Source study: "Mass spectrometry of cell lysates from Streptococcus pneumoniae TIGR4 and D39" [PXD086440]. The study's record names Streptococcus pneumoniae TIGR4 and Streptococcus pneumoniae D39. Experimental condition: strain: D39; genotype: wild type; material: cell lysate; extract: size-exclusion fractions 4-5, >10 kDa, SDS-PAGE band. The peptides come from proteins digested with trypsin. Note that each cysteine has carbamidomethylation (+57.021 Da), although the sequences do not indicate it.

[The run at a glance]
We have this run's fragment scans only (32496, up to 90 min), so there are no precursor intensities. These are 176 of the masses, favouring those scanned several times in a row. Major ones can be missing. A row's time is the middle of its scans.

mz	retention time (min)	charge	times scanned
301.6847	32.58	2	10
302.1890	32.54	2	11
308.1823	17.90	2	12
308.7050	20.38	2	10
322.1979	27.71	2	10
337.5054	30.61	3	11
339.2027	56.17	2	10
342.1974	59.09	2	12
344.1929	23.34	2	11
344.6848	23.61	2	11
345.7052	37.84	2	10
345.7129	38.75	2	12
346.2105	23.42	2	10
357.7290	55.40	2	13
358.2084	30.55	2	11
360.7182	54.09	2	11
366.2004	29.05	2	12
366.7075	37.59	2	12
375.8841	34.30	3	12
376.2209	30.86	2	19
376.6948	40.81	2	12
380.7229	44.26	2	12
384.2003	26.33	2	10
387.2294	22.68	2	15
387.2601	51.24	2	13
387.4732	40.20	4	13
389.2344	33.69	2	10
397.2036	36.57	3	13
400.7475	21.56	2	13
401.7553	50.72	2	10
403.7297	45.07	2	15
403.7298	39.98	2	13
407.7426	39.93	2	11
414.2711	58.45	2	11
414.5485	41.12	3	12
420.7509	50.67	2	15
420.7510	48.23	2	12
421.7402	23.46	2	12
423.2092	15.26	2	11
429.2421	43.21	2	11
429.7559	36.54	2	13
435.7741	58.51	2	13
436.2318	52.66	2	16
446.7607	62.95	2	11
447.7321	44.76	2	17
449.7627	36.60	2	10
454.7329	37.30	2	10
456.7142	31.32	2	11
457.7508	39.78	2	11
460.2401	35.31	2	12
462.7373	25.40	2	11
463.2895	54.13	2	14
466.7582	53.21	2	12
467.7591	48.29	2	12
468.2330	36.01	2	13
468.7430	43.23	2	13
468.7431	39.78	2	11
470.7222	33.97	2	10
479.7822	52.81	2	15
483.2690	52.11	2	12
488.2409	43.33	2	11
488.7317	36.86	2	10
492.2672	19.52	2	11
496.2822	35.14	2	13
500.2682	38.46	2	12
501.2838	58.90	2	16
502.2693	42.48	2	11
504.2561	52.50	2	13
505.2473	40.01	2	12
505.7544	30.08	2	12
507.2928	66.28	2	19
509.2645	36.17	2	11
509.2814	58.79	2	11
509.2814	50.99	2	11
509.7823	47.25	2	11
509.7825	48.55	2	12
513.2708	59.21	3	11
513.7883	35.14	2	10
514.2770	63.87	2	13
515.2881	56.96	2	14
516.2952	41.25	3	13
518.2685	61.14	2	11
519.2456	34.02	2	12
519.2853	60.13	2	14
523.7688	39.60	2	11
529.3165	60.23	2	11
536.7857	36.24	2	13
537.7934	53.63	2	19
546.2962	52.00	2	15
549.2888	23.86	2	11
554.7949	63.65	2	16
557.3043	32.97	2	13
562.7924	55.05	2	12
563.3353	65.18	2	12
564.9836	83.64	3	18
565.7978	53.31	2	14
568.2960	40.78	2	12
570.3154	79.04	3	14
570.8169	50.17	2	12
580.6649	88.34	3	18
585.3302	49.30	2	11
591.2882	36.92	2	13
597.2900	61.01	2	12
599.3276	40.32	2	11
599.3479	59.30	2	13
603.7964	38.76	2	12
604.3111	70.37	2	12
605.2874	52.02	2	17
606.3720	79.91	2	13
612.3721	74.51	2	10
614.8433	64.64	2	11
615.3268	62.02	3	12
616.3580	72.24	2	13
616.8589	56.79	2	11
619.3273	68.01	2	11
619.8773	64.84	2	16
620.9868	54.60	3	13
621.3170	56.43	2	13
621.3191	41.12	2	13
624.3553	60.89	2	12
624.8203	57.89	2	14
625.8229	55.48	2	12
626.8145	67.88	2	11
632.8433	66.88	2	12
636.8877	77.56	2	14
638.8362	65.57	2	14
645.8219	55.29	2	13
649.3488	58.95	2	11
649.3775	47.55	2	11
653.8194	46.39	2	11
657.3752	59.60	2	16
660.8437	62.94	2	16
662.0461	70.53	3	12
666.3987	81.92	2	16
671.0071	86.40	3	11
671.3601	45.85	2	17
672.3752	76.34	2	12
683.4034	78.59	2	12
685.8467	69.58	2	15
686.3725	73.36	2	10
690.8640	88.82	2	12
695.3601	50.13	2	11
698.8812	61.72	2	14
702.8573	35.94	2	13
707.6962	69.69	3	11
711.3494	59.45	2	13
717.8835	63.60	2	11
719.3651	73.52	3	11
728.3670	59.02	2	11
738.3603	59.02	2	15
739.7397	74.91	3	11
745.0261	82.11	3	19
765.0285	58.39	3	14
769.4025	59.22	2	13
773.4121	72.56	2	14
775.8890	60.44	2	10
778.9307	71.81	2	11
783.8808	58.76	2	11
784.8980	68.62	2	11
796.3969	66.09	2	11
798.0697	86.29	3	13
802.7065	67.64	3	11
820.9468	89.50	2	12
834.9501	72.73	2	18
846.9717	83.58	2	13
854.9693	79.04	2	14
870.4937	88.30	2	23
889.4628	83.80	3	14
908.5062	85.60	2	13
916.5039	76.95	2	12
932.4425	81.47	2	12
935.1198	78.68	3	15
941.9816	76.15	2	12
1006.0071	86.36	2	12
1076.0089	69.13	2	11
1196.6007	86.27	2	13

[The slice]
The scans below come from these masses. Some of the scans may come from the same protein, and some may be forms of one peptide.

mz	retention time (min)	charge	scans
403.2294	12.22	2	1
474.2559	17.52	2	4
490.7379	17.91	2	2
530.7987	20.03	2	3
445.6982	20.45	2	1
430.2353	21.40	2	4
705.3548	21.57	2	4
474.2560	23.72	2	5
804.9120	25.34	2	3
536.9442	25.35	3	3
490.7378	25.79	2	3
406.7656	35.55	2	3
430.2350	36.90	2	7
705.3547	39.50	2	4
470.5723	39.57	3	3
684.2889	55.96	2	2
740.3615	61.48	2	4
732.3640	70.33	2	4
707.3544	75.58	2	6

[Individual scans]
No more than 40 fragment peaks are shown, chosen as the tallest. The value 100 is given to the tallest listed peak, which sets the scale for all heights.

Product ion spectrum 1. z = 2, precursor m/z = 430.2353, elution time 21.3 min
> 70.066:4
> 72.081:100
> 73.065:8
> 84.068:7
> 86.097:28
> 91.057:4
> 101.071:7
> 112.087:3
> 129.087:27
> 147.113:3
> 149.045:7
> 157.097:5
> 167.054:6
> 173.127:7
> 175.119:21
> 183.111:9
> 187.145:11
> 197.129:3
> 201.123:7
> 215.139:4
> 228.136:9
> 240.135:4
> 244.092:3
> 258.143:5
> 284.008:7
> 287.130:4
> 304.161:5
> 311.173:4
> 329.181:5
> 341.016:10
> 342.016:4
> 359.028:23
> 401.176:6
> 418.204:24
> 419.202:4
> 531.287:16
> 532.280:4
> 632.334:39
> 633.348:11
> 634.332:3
Shortlist:
1. AGVTLNER	99%
Protein: Glutathione-disulfide reductase (gor, A0A0H2ZQK4)
Ions assigned:
> 70.066:4 = unassigned
> 72.081:100 = imm V
> 73.065:8 = unassigned
> 84.068:7 = unassigned
> 86.097:28 = imm L/I
> 91.057:4 = unassigned
> 101.071:7 = a_2
> 112.087:3 = imm R-NH3
> 129.087:27 = unassigned
> 147.113:3 = unassigned
> 149.045:7 = unassigned
> 157.097:5 = internal GV
> 167.054:6 = unassigned
> 173.127:7 = internal VT-CO
> 175.119:21 = y_1
> 183.111:9 = internal VT-H2O
> 187.145:11 = internal TL-CO
> 197.129:3 = internal TL-H2O
> 201.123:7 = internal VT
> 215.139:4 = internal TL
> 228.136:9 = b_3
> 240.135:4 = internal GVT-H2O
> 244.092:3 = internal NE
> 258.143:5 = internal GVT
> 284.008:7 = unassigned
> 287.130:4 = unassigned
> 304.161:5 = y_2
> 311.173:4 = b_4-H2O
> 329.181:5 = b_4
> 341.016:10 = unassigned
> 342.016:4 = unassigned
> 359.028:23 = unassigned
> 401.176:6 = y_3-NH3
> 418.204:24 = y_3
> 419.202:4 = unassigned
> 531.287:16 = y_4
> 532.280:4 = unassigned
> 632.334:39 = y_5
> 633.348:11 = unassigned
> 634.332:3 = unassigned

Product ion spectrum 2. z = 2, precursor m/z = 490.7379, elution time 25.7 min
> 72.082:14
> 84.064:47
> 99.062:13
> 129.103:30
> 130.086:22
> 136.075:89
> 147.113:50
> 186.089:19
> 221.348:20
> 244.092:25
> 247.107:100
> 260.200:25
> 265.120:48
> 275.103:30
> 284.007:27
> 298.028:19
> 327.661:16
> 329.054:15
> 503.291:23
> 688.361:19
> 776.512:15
Shortlist:
1. EYGQDQIK	98%
Protein: Glutathione-disulfide reductase (gor, A0A0H2ZQK4)
Ions assigned:
> 72.082:14 = unassigned
> 84.064:47 = unassigned
> 99.062:13 = unassigned
> 129.103:30 = y_1-H2O
> 130.086:22 = y_1-NH3
> 136.075:89 = imm Y
> 147.113:50 = y_1
> 186.089:19 = unassigned
> 221.348:20 = unassigned
> 244.092:25 = internal QD
> 247.107:100 = unassigned
> 260.200:25 = y_2
> 265.120:48 = a_2
> 275.103:30 = b_2-H2O
> 284.007:27 = unassigned
> 298.028:19 = unassigned
> 327.661:16 = unassigned
> 329.054:15 = unassigned
> 503.291:23 = y_4
> 688.361:19 = y_6
> 776.512:15 = unassigned

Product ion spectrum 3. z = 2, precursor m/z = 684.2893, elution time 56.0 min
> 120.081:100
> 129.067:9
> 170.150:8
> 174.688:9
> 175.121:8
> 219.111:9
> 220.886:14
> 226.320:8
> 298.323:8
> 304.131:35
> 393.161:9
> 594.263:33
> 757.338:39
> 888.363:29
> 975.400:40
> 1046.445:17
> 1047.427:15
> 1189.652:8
Shortlist:
1. SSFASMYSACTR	99%
Protein: Glutathione-disulfide reductase (gor, A0A0H2ZQK4)
Ions assigned:
> 120.081:100 = imm F
> 129.067:9 = unassigned
> 170.150:8 = unassigned
> 174.688:9 = unassigned
> 175.121:8 = y_1
> 219.111:9 = unassigned
> 220.886:14 = unassigned
> 226.320:8 = unassigned
> 298.323:8 = unassigned
> 304.131:35 = b_3-H2O
> 393.161:9 = unassigned
> 594.263:33 = y_5
> 757.338:39 = y_6
> 888.363:29 = y_7
> 975.400:40 = y_8
> 1046.445:17 = y_9
> 1047.427:15 = unassigned
> 1189.652:8 = unassigned

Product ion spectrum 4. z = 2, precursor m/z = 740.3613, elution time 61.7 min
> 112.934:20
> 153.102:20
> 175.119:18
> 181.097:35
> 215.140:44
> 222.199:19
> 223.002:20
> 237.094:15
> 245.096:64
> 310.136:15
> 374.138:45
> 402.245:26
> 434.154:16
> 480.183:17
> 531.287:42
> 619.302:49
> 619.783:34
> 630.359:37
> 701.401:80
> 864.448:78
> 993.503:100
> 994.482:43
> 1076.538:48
Shortlist:
1. ELPM[+15.9949]EYAVELNR	99%
Protein: FeS assembly protein SufB (sufB, A0A0H2ZM29)
Ions assigned:
> 112.934:20 = unassigned
> 153.102:20 = unassigned
> 175.119:18 = y_1
> 181.097:35 = unassigned
> 215.140:44 = a_2
> 222.199:19 = unassigned
> 223.002:20 = unassigned
> 237.094:15 = unassigned
> 245.096:64 = internal PM[+15.9949]
> 310.136:15 = unassigned
> 374.138:45 = internal PM[+15.9949]E
> 402.245:26 = y_3
> 434.154:16 = unassigned
> 480.183:17 = unassigned
> 531.287:42 = y_4
> 619.302:49 = y_10++
> 619.783:34 = unassigned
> 630.359:37 = y_5
> 701.401:80 = y_6
> 864.448:78 = y_7
> 993.503:100 = y_8
> 994.482:43 = unassigned
> 1076.538:48 = y_9-CH4SO

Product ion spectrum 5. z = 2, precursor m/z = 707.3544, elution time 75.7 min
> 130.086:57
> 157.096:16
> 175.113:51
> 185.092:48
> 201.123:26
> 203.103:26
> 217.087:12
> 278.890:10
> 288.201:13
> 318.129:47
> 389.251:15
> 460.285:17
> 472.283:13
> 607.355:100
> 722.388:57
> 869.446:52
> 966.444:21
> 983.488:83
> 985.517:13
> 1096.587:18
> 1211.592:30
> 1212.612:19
Shortlist:
1. TTDLNFDFATLR	99%
Protein: Glutathione-disulfide reductase (gor, A0A0H2ZQK4)
Ions assigned:
> 130.086:57 = unassigned
> 157.096:16 = unassigned
> 175.113:51 = unassigned
> 185.092:48 = b_2-H2O
> 201.123:26 = unassigned
> 203.103:26 = b_2
> 217.087:12 = unassigned
> 278.890:10 = unassigned
> 288.201:13 = y_2
> 318.129:47 = b_3
> 389.251:15 = y_3
> 460.285:17 = y_4
> 472.283:13 = unassigned
> 607.355:100 = y_5
> 722.388:57 = y_6
> 869.446:52 = y_7
> 966.444:21 = unassigned
> 983.488:83 = y_8
> 985.517:13 = unassigned
> 1096.587:18 = y_9
> 1211.592:30 = y_10
> 1212.612:19 = unassigned

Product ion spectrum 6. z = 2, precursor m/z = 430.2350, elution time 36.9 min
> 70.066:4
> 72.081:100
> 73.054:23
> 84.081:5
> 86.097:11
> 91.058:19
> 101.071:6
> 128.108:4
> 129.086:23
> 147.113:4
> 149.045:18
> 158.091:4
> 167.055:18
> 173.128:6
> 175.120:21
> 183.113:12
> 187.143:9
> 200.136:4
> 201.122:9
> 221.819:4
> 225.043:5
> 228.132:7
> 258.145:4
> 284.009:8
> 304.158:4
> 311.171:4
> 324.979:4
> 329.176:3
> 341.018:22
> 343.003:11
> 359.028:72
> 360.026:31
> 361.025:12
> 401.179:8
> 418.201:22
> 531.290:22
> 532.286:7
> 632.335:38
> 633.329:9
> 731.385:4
Same precursor as scan 1, but 16 min later. Shared peaks include scan 1's b_3, b_4, y_1, y_2, y_3, y_4 and y_5.
Shortlist:
1. AGVTLNER	99%
Protein: Glutathione-disulfide reductase (gor, A0A0H2ZQK4)
Ions assigned:
> 70.066:4 = unassigned
> 72.081:100 = imm V
> 73.054:23 = unassigned
> 84.081:5 = unassigned
> 86.097:11 = imm L/I
> 91.058:19 = unassigned
> 101.071:6 = a_2
> 128.108:4 = unassigned
> 129.086:23 = unassigned
> 147.113:4 = unassigned
> 149.045:18 = unassigned
> 158.091:4 = y_1-NH3
> 167.055:18 = unassigned
> 173.128:6 = internal VT-CO
> 175.120:21 = y_1
> 183.113:12 = internal VT-H2O
> 187.143:9 = unassigned
> 200.136:4 = a_3
> 201.122:9 = internal VT
> 221.819:4 = unassigned
> 225.043:5 = unassigned
> 228.132:7 = b_3
> 258.145:4 = internal GVT
> 284.009:8 = unassigned
> 304.158:4 = y_2
> 311.171:4 = b_4-H2O
> 324.979:4 = unassigned
> 329.176:3 = b_4
> 341.018:22 = unassigned
> 343.003:11 = unassigned
> 359.028:72 = unassigned
> 360.026:31 = unassigned
> 361.025:12 = unassigned
> 401.179:8 = y_3-NH3
> 418.201:22 = y_3
> 531.290:22 = y_4
> 532.286:7 = unassigned
> 632.335:38 = y_5
> 633.329:9 = unassigned
> 731.385:4 = y_6

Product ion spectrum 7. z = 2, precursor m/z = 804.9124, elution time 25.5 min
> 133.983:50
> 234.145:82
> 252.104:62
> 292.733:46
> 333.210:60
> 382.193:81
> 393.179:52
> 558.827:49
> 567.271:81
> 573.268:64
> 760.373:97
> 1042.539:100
Shortlist:
1. MIHNAPHTSSSIVSK	90%
Protein: FeS assembly protein SufB (sufB, A0A0H2ZM29)
Ions assigned:
> 133.983:50 = unassigned
> 234.145:82 = y_2
> 252.104:62 = unassigned
> 292.733:46 = unassigned
> 333.210:60 = y_3
> 382.193:81 = b_3
> 393.179:52 = unassigned
> 558.827:49 = unassigned
> 567.271:81 = b_5
> 573.268:64 = b_11-H2O++
> 760.373:97 = unassigned
> 1042.539:100 = y_10

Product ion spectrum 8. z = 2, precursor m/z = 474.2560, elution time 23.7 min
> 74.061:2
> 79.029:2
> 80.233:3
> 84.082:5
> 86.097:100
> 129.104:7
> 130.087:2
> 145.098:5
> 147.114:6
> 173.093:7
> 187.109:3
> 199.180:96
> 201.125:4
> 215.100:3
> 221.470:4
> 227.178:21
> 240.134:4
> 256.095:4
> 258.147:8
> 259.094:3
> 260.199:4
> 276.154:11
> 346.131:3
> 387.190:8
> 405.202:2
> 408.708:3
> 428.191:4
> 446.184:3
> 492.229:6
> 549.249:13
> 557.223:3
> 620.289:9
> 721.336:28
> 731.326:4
Shortlist:
1. LITAGSEEK	99%
Protein: Glutathione-disulfide reductase (gor, A0A0H2ZQK4)
Ions assigned:
> 74.061:2 = imm T
> 79.029:2 = unassigned
> 80.233:3 = unassigned
> 84.082:5 = imm K-NH3
> 86.097:100 = imm L/I
> 129.104:7 = unassigned
> 130.087:2 = y_1-NH3
> 145.098:5 = internal TA-CO
> 147.114:6 = y_1
> 173.093:7 = internal TA
> 187.109:3 = unassigned
> 199.180:96 = a_2
> 201.125:4 = unassigned
> 215.100:3 = unassigned
> 221.470:4 = unassigned
> 227.178:21 = b_2
> 240.134:4 = unassigned
> 256.095:4 = unassigned
> 258.147:8 = y_2-H2O
> 259.094:3 = internal EE
> 260.199:4 = unassigned
> 276.154:11 = y_2
> 346.131:3 = unassigned
> 387.190:8 = y_3-H2O
> 405.202:2 = y_3
> 408.708:3 = y_8-H2O++
> 428.191:4 = unassigned
> 446.184:3 = unassigned
> 492.229:6 = y_4
> 549.249:13 = y_5
> 557.223:3 = unassigned
> 620.289:9 = y_6
> 721.336:28 = y_7
> 731.326:4 = unassigned

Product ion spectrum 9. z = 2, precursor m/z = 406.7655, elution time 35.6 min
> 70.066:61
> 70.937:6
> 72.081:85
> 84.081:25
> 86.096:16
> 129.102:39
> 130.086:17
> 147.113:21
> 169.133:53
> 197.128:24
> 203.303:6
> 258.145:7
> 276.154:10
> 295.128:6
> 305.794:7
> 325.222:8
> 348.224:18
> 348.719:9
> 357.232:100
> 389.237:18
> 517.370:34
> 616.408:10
Shortlist:
1. VPVKLEK	98%
Protein: Glutathione-disulfide reductase (gor, A0A0H2ZQK4)
Ions assigned:
> 70.066:61 = imm P
> 70.937:6 = unassigned
> 72.081:85 = imm V
> 84.081:25 = imm K-NH3
> 86.096:16 = imm L/I
> 129.102:39 = y_1-H2O
> 130.086:17 = y_1-NH3
> 147.113:21 = y_1
> 169.133:53 = a_2
> 197.128:24 = b_2
> 203.303:6 = unassigned
> 258.145:7 = y_2-H2O
> 276.154:10 = y_2
> 295.128:6 = unassigned
> 305.794:7 = unassigned
> 325.222:8 = internal PVK
> 348.224:18 = y_6-H2O++
> 348.719:9 = y_6-NH3++
> 357.232:100 = y_6++
> 389.237:18 = y_3
> 517.370:34 = unassigned
> 616.408:10 = y_5

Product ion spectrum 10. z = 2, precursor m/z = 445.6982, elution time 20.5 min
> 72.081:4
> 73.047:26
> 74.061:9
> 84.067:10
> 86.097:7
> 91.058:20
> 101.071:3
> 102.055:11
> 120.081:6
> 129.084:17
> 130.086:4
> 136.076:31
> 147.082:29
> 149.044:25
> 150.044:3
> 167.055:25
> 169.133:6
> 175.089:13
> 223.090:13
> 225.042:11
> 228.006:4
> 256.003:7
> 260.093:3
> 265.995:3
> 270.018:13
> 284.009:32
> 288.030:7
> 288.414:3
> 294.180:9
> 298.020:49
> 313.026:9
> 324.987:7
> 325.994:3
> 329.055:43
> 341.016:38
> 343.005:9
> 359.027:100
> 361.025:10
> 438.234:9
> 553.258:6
Shortlist:
1. SSYDGSFK	90%
Protein: Glutathione-disulfide reductase (gor, A0A0H2ZQK4)
Ions assigned:
> 72.081:4 = unassigned
> 73.047:26 = unassigned
> 74.061:9 = unassigned
> 84.067:10 = unassigned
> 86.097:7 = unassigned
> 91.058:20 = unassigned
> 101.071:3 = unassigned
> 102.055:11 = unassigned
> 120.081:6 = imm F
> 129.084:17 = unassigned
> 130.086:4 = y_1-NH3
> 136.076:31 = imm Y
> 147.082:29 = unassigned
> 149.044:25 = unassigned
> 150.044:3 = unassigned
> 167.055:25 = unassigned
> 169.133:6 = unassigned
> 175.089:13 = unassigned
> 223.090:13 = unassigned
> 225.042:11 = unassigned
> 228.006:4 = unassigned
> 256.003:7 = unassigned
> 260.093:3 = unassigned
> 265.995:3 = unassigned
> 270.018:13 = unassigned
> 284.009:32 = unassigned
> 288.030:7 = unassigned
> 288.414:3 = unassigned
> 294.180:9 = y_2
> 298.020:49 = unassigned
> 313.026:9 = unassigned
> 324.987:7 = unassigned
> 325.994:3 = unassigned
> 329.055:43 = unassigned
> 341.016:38 = unassigned
> 343.005:9 = unassigned
> 359.027:100 = unassigned
> 361.025:10 = unassigned
> 438.234:9 = y_4
> 553.258:6 = y_5

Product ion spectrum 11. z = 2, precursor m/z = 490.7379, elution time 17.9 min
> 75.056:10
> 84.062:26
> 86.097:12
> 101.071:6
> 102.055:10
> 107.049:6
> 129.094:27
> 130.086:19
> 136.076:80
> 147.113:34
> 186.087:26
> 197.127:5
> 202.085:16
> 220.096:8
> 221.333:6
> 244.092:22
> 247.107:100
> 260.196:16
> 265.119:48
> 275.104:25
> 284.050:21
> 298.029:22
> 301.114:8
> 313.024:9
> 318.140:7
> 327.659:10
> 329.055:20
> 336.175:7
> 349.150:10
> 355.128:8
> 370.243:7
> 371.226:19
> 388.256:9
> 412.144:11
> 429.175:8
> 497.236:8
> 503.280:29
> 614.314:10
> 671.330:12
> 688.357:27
The same precursor as scan 2, but 8 min earlier. Shared peaks include scan 2's y_1, y_2, y_4 and y_6.
Shortlist:
1. EYGQDQIK	99%
Protein: Glutathione-disulfide reductase (gor, A0A0H2ZQK4)
Ions assigned:
> 75.056:10 = unassigned
> 84.062:26 = unassigned
> 86.097:12 = imm L/I
> 101.071:6 = imm Q
> 102.055:10 = a_1
> 107.049:6 = unassigned
> 129.094:27 = unassigned
> 130.086:19 = y_1-NH3
> 136.076:80 = imm Y
> 147.113:34 = y_1
> 186.087:26 = internal GQ
> 197.127:5 = unassigned
> 202.085:16 = unassigned
> 220.096:8 = unassigned
> 221.333:6 = unassigned
> 244.092:22 = internal QD
> 247.107:100 = unassigned
> 260.196:16 = y_2
> 265.119:48 = a_2
> 275.104:25 = b_2-H2O
> 284.050:21 = unassigned
> 298.029:22 = unassigned
> 301.114:8 = internal GQD
> 313.024:9 = unassigned
> 318.140:7 = unassigned
> 327.659:10 = unassigned
> 329.055:20 = unassigned
> 336.175:7 = y_6-NH3++
> 349.150:10 = internal YGQ
> 355.128:8 = unassigned
> 370.243:7 = y_3-H2O
> 371.226:19 = y_3-NH3
> 388.256:9 = y_3
> 412.144:11 = unassigned
> 429.175:8 = internal GQDQ
> 497.236:8 = unassigned
> 503.280:29 = y_4
> 614.314:10 = y_5-NH3
> 671.330:12 = y_6-NH3
> 688.357:27 = y_6

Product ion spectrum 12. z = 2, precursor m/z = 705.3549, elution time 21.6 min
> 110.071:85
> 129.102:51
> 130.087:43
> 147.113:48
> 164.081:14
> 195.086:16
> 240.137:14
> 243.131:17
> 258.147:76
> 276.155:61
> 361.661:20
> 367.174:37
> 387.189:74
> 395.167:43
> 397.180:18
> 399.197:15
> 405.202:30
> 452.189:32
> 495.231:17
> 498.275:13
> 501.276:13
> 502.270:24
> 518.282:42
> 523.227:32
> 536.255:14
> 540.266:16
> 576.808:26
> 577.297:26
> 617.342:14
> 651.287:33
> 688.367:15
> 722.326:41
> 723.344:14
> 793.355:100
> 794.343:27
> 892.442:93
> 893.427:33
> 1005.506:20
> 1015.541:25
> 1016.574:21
Shortlist:
1. AGEHGAQAAVIEEK	99%
Protein: Glutathione-disulfide reductase (gor, A0A0H2ZQK4)
Ions assigned:
> 110.071:85 = imm H
> 129.102:51 = y_1-H2O
> 130.087:43 = y_1-NH3
> 147.113:48 = y_1
> 164.081:14 = unassigned
> 195.086:16 = internal HG
> 240.137:14 = unassigned
> 243.131:17 = unassigned
> 258.147:76 = y_2-H2O
> 276.155:61 = y_2
> 361.661:20 = b_8++
> 367.174:37 = a_4
> 387.189:74 = y_3-H2O
> 395.167:43 = b_4
> 397.180:18 = b_9++
> 399.197:15 = unassigned
> 405.202:30 = y_3
> 452.189:32 = b_5
> 495.231:17 = a_6
> 498.275:13 = unassigned
> 501.276:13 = unassigned
> 502.270:24 = unassigned
> 518.282:42 = y_4
> 523.227:32 = b_6
> 536.255:14 = unassigned
> 540.266:16 = unassigned
> 576.808:26 = y_11++
> 577.297:26 = unassigned
> 617.342:14 = y_5
> 651.287:33 = b_7
> 688.367:15 = unassigned
> 722.326:41 = b_8
> 723.344:14 = unassigned
> 793.355:100 = b_9
> 794.343:27 = unassigned
> 892.442:93 = b_10
> 893.427:33 = unassigned
> 1005.506:20 = b_11
> 1015.541:25 = y_10
> 1016.574:21 = unassigned

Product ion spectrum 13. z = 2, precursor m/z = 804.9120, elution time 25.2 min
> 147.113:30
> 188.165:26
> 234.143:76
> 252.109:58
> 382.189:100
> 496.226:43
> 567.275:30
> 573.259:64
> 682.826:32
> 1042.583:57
Same precursor as scan 7 and at about the same time. Shared peaks include scan 7's b_3, b_5 and y_2.
Shortlist:
1. MIHNAPHTSSSIVSK	90%
Protein: FeS assembly protein SufB (sufB, A0A0H2ZM29)
Ions assigned:
> 147.113:30 = y_1
> 188.165:26 = unassigned
> 234.143:76 = y_2
> 252.109:58 = internal HN
> 382.189:100 = b_3
> 496.226:43 = b_4
> 567.275:30 = b_5
> 573.259:64 = b_11-H2O++
> 682.826:32 = unassigned
> 1042.583:57 = unassigned

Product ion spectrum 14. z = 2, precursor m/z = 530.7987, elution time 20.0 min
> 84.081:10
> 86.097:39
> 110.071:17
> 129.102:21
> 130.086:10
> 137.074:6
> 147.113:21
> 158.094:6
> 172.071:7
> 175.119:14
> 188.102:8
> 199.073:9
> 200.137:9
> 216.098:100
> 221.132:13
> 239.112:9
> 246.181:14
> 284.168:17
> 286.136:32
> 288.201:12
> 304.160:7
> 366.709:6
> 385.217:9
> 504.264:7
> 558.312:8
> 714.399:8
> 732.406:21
Shortlist:
1. TNLPLHTHK	99%
Protein: Glutathione-disulfide reductase (gor, A0A0H2ZQK4)
Ions assigned:
> 84.081:10 = imm K-NH3
> 86.097:39 = imm L/I
> 110.071:17 = imm H
> 129.102:21 = y_1-H2O
> 130.086:10 = y_1-NH3
> 137.074:6 = unassigned
> 147.113:21 = y_1
> 158.094:6 = unassigned
> 172.071:7 = unassigned
> 175.119:14 = unassigned
> 188.102:8 = a_2
> 199.073:9 = b_2-NH3
> 200.137:9 = unassigned
> 216.098:100 = b_2
> 221.132:13 = unassigned
> 239.112:9 = internal HT
> 246.181:14 = unassigned
> 284.168:17 = y_2
> 286.136:32 = unassigned
> 288.201:12 = unassigned
> 304.160:7 = unassigned
> 366.709:6 = y_6++
> 385.217:9 = y_3
> 504.264:7 = y_4-H2O
> 558.312:8 = unassigned
> 714.399:8 = y_6-H2O
> 732.406:21 = y_6

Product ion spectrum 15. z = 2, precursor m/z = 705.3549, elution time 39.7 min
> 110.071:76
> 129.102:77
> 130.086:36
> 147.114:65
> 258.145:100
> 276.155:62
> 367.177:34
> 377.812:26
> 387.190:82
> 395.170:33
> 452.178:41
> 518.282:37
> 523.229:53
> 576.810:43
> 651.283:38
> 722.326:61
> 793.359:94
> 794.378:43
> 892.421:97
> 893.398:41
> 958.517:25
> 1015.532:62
Same precursor as scan 12, but 18 min later. The peaks in common include that scan's b_8, b_9, b_10, y_1, y_2, y_4, y_10 and y_11++.
Shortlist:
1. AGEHGAQAAVIEEK	99%
Protein: Glutathione-disulfide reductase (gor, A0A0H2ZQK4)
Ions assigned:
> 110.071:76 = imm H
> 129.102:77 = y_1-H2O
> 130.086:36 = y_1-NH3
> 147.114:65 = y_1
> 258.145:100 = y_2-H2O
> 276.155:62 = y_2
> 367.177:34 = unassigned
> 377.812:26 = unassigned
> 387.190:82 = y_3-H2O
> 395.170:33 = b_4
> 452.178:41 = unassigned
> 518.282:37 = y_4
> 523.229:53 = b_6
> 576.810:43 = y_11++
> 651.283:38 = b_7
> 722.326:61 = b_8
> 793.359:94 = b_9
> 794.378:43 = unassigned
> 892.421:97 = b_10
> 893.398:41 = unassigned
> 958.517:25 = y_9
> 1015.532:62 = y_10

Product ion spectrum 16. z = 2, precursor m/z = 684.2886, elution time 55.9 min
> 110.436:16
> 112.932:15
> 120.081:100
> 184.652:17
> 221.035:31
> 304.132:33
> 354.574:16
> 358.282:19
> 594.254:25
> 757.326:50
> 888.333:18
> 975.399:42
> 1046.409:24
Shortlist:
1. SSFASMYSACTR	60%
Protein: Glutathione-disulfide reductase (gor, A0A0H2ZQK4), if the peptide is right
Ions assigned:
> 110.436:16 = unassigned
> 112.932:15 = unassigned
> 120.081:100 = imm F
> 184.652:17 = unassigned
> 221.035:31 = unassigned
> 304.132:33 = b_3-H2O
> 354.574:16 = unassigned
> 358.282:19 = unassigned
> 594.254:25 = unassigned
> 757.326:50 = y_6
> 888.333:18 = unassigned
> 975.399:42 = y_8
> 1046.409:24 = unassigned

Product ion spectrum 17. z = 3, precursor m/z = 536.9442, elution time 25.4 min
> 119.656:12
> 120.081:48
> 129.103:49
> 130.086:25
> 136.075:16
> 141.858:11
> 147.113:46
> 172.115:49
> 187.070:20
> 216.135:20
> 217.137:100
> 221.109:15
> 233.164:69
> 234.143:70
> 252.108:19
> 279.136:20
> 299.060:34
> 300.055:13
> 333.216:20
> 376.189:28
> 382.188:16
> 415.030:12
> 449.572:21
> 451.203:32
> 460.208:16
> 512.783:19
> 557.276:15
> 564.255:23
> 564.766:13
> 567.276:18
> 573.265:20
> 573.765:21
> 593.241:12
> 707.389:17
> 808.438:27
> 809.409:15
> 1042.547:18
The same neutral mass as scan 7, in a different charge state and at about the same time. Shared peaks include scan 7's b_3, b_5, y_2, y_3 and y_10.
Shortlist:
1. MIHNAPHTSSSIVSK	99%
Protein: FeS assembly protein SufB (sufB, A0A0H2ZM29)
Ions assigned:
> 119.656:12 = unassigned
> 120.081:48 = unassigned
> 129.103:49 = y_1-H2O
> 130.086:25 = y_1-NH3
> 136.075:16 = unassigned
> 141.858:11 = unassigned
> 147.113:46 = y_1
> 172.115:49 = unassigned
> 187.070:20 = unassigned
> 216.135:20 = y_2-H2O
> 217.137:100 = a_2
> 221.109:15 = unassigned
> 233.164:69 = unassigned
> 234.143:70 = y_2
> 252.108:19 = internal HN
> 279.136:20 = unassigned
> 299.060:34 = unassigned
> 300.055:13 = unassigned
> 333.216:20 = y_3
> 376.189:28 = unassigned
> 382.188:16 = b_3
> 415.030:12 = unassigned
> 449.572:21 = unassigned
> 451.203:32 = unassigned
> 460.208:16 = unassigned
> 512.783:19 = y_10-H2O++
> 557.276:15 = unassigned
> 564.255:23 = unassigned
> 564.766:13 = unassigned
> 567.276:18 = b_5
> 573.265:20 = b_11-H2O++
> 573.765:21 = b_11-H2O++ isotope
> 593.241:12 = unassigned
> 707.389:17 = y_7
> 808.438:27 = y_8
> 809.409:15 = unassigned
> 1042.547:18 = y_10

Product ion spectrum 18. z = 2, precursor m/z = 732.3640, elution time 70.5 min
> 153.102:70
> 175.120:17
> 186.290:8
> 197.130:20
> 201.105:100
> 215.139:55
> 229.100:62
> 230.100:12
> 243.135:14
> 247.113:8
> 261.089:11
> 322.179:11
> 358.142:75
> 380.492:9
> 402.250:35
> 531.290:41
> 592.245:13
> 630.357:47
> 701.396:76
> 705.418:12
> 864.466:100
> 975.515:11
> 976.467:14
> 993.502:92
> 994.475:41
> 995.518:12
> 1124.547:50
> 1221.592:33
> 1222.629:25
Compared with scan 4, the neutral mass is about 15.99 Da lighter. The peaks in common include scan 4's y_1, y_3, y_4, y_5, y_6, y_7 and y_8.
Shortlist:
1. ELPMEYAVELNR	99%
Protein: FeS assembly protein SufB (sufB, A0A0H2ZM29)
Ions assigned:
> 153.102:70 = unassigned
> 175.120:17 = y_1
> 186.290:8 = unassigned
> 197.130:20 = unassigned
> 201.105:100 = internal PM-CO
> 215.139:55 = a_2
> 229.100:62 = internal PM
> 230.100:12 = unassigned
> 243.135:14 = b_2
> 247.113:8 = unassigned
> 261.089:11 = unassigned
> 322.179:11 = b_3-H2O
> 358.142:75 = internal PME
> 380.492:9 = unassigned
> 402.250:35 = y_3
> 531.290:41 = y_4
> 592.245:13 = internal PMEYA
> 630.357:47 = y_5
> 701.396:76 = y_6
> 705.418:12 = unassigned
> 864.466:100 = y_7
> 975.515:11 = unassigned
> 976.467:14 = y_8-NH3
> 993.502:92 = y_8
> 994.475:41 = unassigned
> 995.518:12 = unassigned
> 1124.547:50 = y_9
> 1221.592:33 = y_10
> 1222.629:25 = unassigned

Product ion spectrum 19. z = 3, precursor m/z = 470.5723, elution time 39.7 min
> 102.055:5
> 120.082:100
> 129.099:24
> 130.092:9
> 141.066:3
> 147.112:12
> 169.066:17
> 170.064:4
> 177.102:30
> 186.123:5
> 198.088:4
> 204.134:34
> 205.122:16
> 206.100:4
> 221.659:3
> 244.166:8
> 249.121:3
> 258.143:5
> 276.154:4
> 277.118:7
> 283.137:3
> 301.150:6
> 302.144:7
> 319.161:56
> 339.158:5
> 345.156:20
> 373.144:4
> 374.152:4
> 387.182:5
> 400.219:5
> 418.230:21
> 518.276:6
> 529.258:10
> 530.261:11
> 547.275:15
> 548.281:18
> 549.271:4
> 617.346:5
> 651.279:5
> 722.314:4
Same neutral mass as scan 12, at another charge, but 18 min later. Shared peaks include that scan's b_7, b_8, y_1, y_2, y_4 and y_5.
Shortlist:
1. AGEHGAQAAVIEEK	90%
Protein: Glutathione-disulfide reductase (gor, A0A0H2ZQK4)
Ions assigned:
> 102.055:5 = imm E
> 120.082:100 = unassigned
> 129.099:24 = unassigned
> 130.092:9 = unassigned
> 141.066:3 = unassigned
> 147.112:12 = y_1
> 169.066:17 = unassigned
> 170.064:4 = unassigned
> 177.102:30 = unassigned
> 186.123:5 = unassigned
> 198.088:4 = b_4++
> 204.134:34 = unassigned
> 205.122:16 = unassigned
> 206.100:4 = unassigned
> 221.659:3 = unassigned
> 244.166:8 = unassigned
> 249.121:3 = unassigned
> 258.143:5 = y_2-H2O
> 276.154:4 = y_2
> 277.118:7 = unassigned
> 283.137:3 = unassigned
> 301.150:6 = unassigned
> 302.144:7 = unassigned
> 319.161:56 = unassigned
> 339.158:5 = unassigned
> 345.156:20 = unassigned
> 373.144:4 = unassigned
> 374.152:4 = unassigned
> 387.182:5 = y_3-H2O
> 400.219:5 = unassigned
> 418.230:21 = unassigned
> 518.276:6 = y_4
> 529.258:10 = unassigned
> 530.261:11 = unassigned
> 547.275:15 = unassigned
> 548.281:18 = unassigned
> 549.271:4 = unassigned
> 617.346:5 = y_5
> 651.279:5 = b_7
> 722.314:4 = b_8

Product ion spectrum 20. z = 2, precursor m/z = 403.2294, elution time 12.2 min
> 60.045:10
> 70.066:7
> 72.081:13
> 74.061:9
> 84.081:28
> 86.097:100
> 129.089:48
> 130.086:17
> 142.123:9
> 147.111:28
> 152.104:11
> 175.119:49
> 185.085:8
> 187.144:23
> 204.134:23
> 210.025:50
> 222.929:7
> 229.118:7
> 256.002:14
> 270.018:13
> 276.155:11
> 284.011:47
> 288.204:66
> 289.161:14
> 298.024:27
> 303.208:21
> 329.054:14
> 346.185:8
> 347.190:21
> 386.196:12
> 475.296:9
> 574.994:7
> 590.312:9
Shortlist: unassigned

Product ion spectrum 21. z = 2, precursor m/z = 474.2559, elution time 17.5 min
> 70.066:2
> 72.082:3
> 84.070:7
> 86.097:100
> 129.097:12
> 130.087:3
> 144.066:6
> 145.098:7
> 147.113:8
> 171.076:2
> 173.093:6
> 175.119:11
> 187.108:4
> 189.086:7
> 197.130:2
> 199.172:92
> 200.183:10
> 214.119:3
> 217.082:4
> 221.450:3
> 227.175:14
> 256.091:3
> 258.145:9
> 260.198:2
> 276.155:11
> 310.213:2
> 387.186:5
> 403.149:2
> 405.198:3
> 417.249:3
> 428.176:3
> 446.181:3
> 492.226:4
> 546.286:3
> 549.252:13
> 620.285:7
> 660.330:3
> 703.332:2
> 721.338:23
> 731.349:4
The same precursor as scan 8, but 6 min earlier. The peaks in common include scan 8's b_2, y_1, y_2, y_3, y_4, y_5, y_6 and y_7.
Shortlist:
1. LITAGSEEK	99%
Protein: Glutathione-disulfide reductase (gor, A0A0H2ZQK4)
Ions assigned:
> 70.066:2 = unassigned
> 72.082:3 = unassigned
> 84.070:7 = unassigned
> 86.097:100 = imm L/I
> 129.097:12 = unassigned
> 130.087:3 = y_1-NH3
> 144.066:6 = unassigned
> 145.098:7 = internal TA-CO
> 147.113:8 = y_1
> 171.076:2 = unassigned
> 173.093:6 = internal TA
> 175.119:11 = unassigned
> 187.108:4 = unassigned
> 189.086:7 = internal SE-CO
> 197.130:2 = unassigned
> 199.172:92 = unassigned
> 200.183:10 = unassigned
> 214.119:3 = unassigned
> 217.082:4 = internal SE
> 221.450:3 = unassigned
> 227.175:14 = b_2
> 256.091:3 = unassigned
> 258.145:9 = y_2-H2O
> 260.198:2 = unassigned
> 276.155:11 = y_2
> 310.213:2 = b_3-H2O
> 387.186:5 = y_3-H2O
> 403.149:2 = unassigned
> 405.198:3 = y_3
> 417.249:3 = unassigned
> 428.176:3 = unassigned
> 446.181:3 = unassigned
> 492.226:4 = y_4
> 546.286:3 = unassigned
> 549.252:13 = y_5
> 620.285:7 = y_6
> 660.330:3 = unassigned
> 703.332:2 = y_7-H2O
> 721.338:23 = y_7
> 731.349:4 = unassigned

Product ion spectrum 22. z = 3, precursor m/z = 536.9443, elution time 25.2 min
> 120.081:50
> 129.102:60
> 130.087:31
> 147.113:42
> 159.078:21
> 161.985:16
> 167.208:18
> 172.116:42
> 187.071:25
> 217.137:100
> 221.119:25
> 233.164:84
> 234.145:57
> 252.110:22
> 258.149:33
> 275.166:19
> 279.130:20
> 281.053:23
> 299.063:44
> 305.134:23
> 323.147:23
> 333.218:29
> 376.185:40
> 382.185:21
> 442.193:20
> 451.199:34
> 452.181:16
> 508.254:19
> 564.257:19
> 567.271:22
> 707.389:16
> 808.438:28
Same precursor as scan 17 and at about the same time. Shared peaks include scan 17's b_3, b_5, y_1, y_2, y_3, y_7 and y_8.
Shortlist:
1. MIHNAPHTSSSIVSK	99%
Protein: FeS assembly protein SufB (sufB, A0A0H2ZM29)
Ions assigned:
> 120.081:50 = unassigned
> 129.102:60 = y_1-H2O
> 130.087:31 = y_1-NH3
> 147.113:42 = y_1
> 159.078:21 = unassigned
> 161.985:16 = unassigned
> 167.208:18 = unassigned
> 172.116:42 = unassigned
> 187.071:25 = unassigned
> 217.137:100 = a_2
> 221.119:25 = unassigned
> 233.164:84 = unassigned
> 234.145:57 = y_2
> 252.110:22 = unassigned
> 258.149:33 = unassigned
> 275.166:19 = unassigned
> 279.130:20 = unassigned
> 281.053:23 = unassigned
> 299.063:44 = unassigned
> 305.134:23 = unassigned
> 323.147:23 = internal HNA
> 333.218:29 = y_3
> 376.185:40 = unassigned
> 382.185:21 = b_3
> 442.193:20 = unassigned
> 451.199:34 = unassigned
> 452.181:16 = unassigned
> 508.254:19 = unassigned
> 564.257:19 = unassigned
> 567.271:22 = b_5
> 707.389:16 = y_7
> 808.438:28 = y_8

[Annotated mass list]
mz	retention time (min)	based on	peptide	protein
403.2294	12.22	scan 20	not assigned	-
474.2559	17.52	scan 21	LITAGSEEK	gor
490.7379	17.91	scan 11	EYGQDQIK	gor
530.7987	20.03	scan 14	TNLPLHTHK	gor
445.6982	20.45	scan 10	SSYDGSFK	gor
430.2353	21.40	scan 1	AGVTLNER	gor
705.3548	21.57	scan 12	AGEHGAQAAVIEEK	gor
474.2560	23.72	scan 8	LITAGSEEK	gor
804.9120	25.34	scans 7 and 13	MIHNAPHTSSSIVSK	sufB
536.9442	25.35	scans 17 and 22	MIHNAPHTSSSIVSK	sufB
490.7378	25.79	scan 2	EYGQDQIK	gor
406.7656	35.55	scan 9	VPVKLEK	gor
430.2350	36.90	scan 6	AGVTLNER	gor
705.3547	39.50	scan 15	AGEHGAQAAVIEEK	gor
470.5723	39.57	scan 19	AGEHGAQAAVIEEK	gor
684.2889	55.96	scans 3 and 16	SSFASMYSACTR	gor
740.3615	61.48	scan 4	ELPM[+15.9949]EYAVELNR	sufB
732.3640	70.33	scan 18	ELPMEYAVELNR	sufB
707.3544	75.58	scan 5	TTDLNFDFATLR	gor

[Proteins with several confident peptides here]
- Scans 1, 2, 3, 5, 6, 8, 9, 10, 11, 12, 14, 15, 19 and 21: 9 peptides of Glutathione-disulfide reductase (gor, A0A0H2ZQK4). These scans cover residues 22-35, 73-84, 96-103, 220-235, 273-280, 360-367, 371-382 and 391-399 of its 448 residues. Scan 16 may belong here too.
- Scans 4, 7, 13, 17, 18 and 22: 2 peptides of FeS assembly protein SufB (sufB, A0A0H2ZM29). These scans cover residues 336-350 and 448-459 of its 470 residues.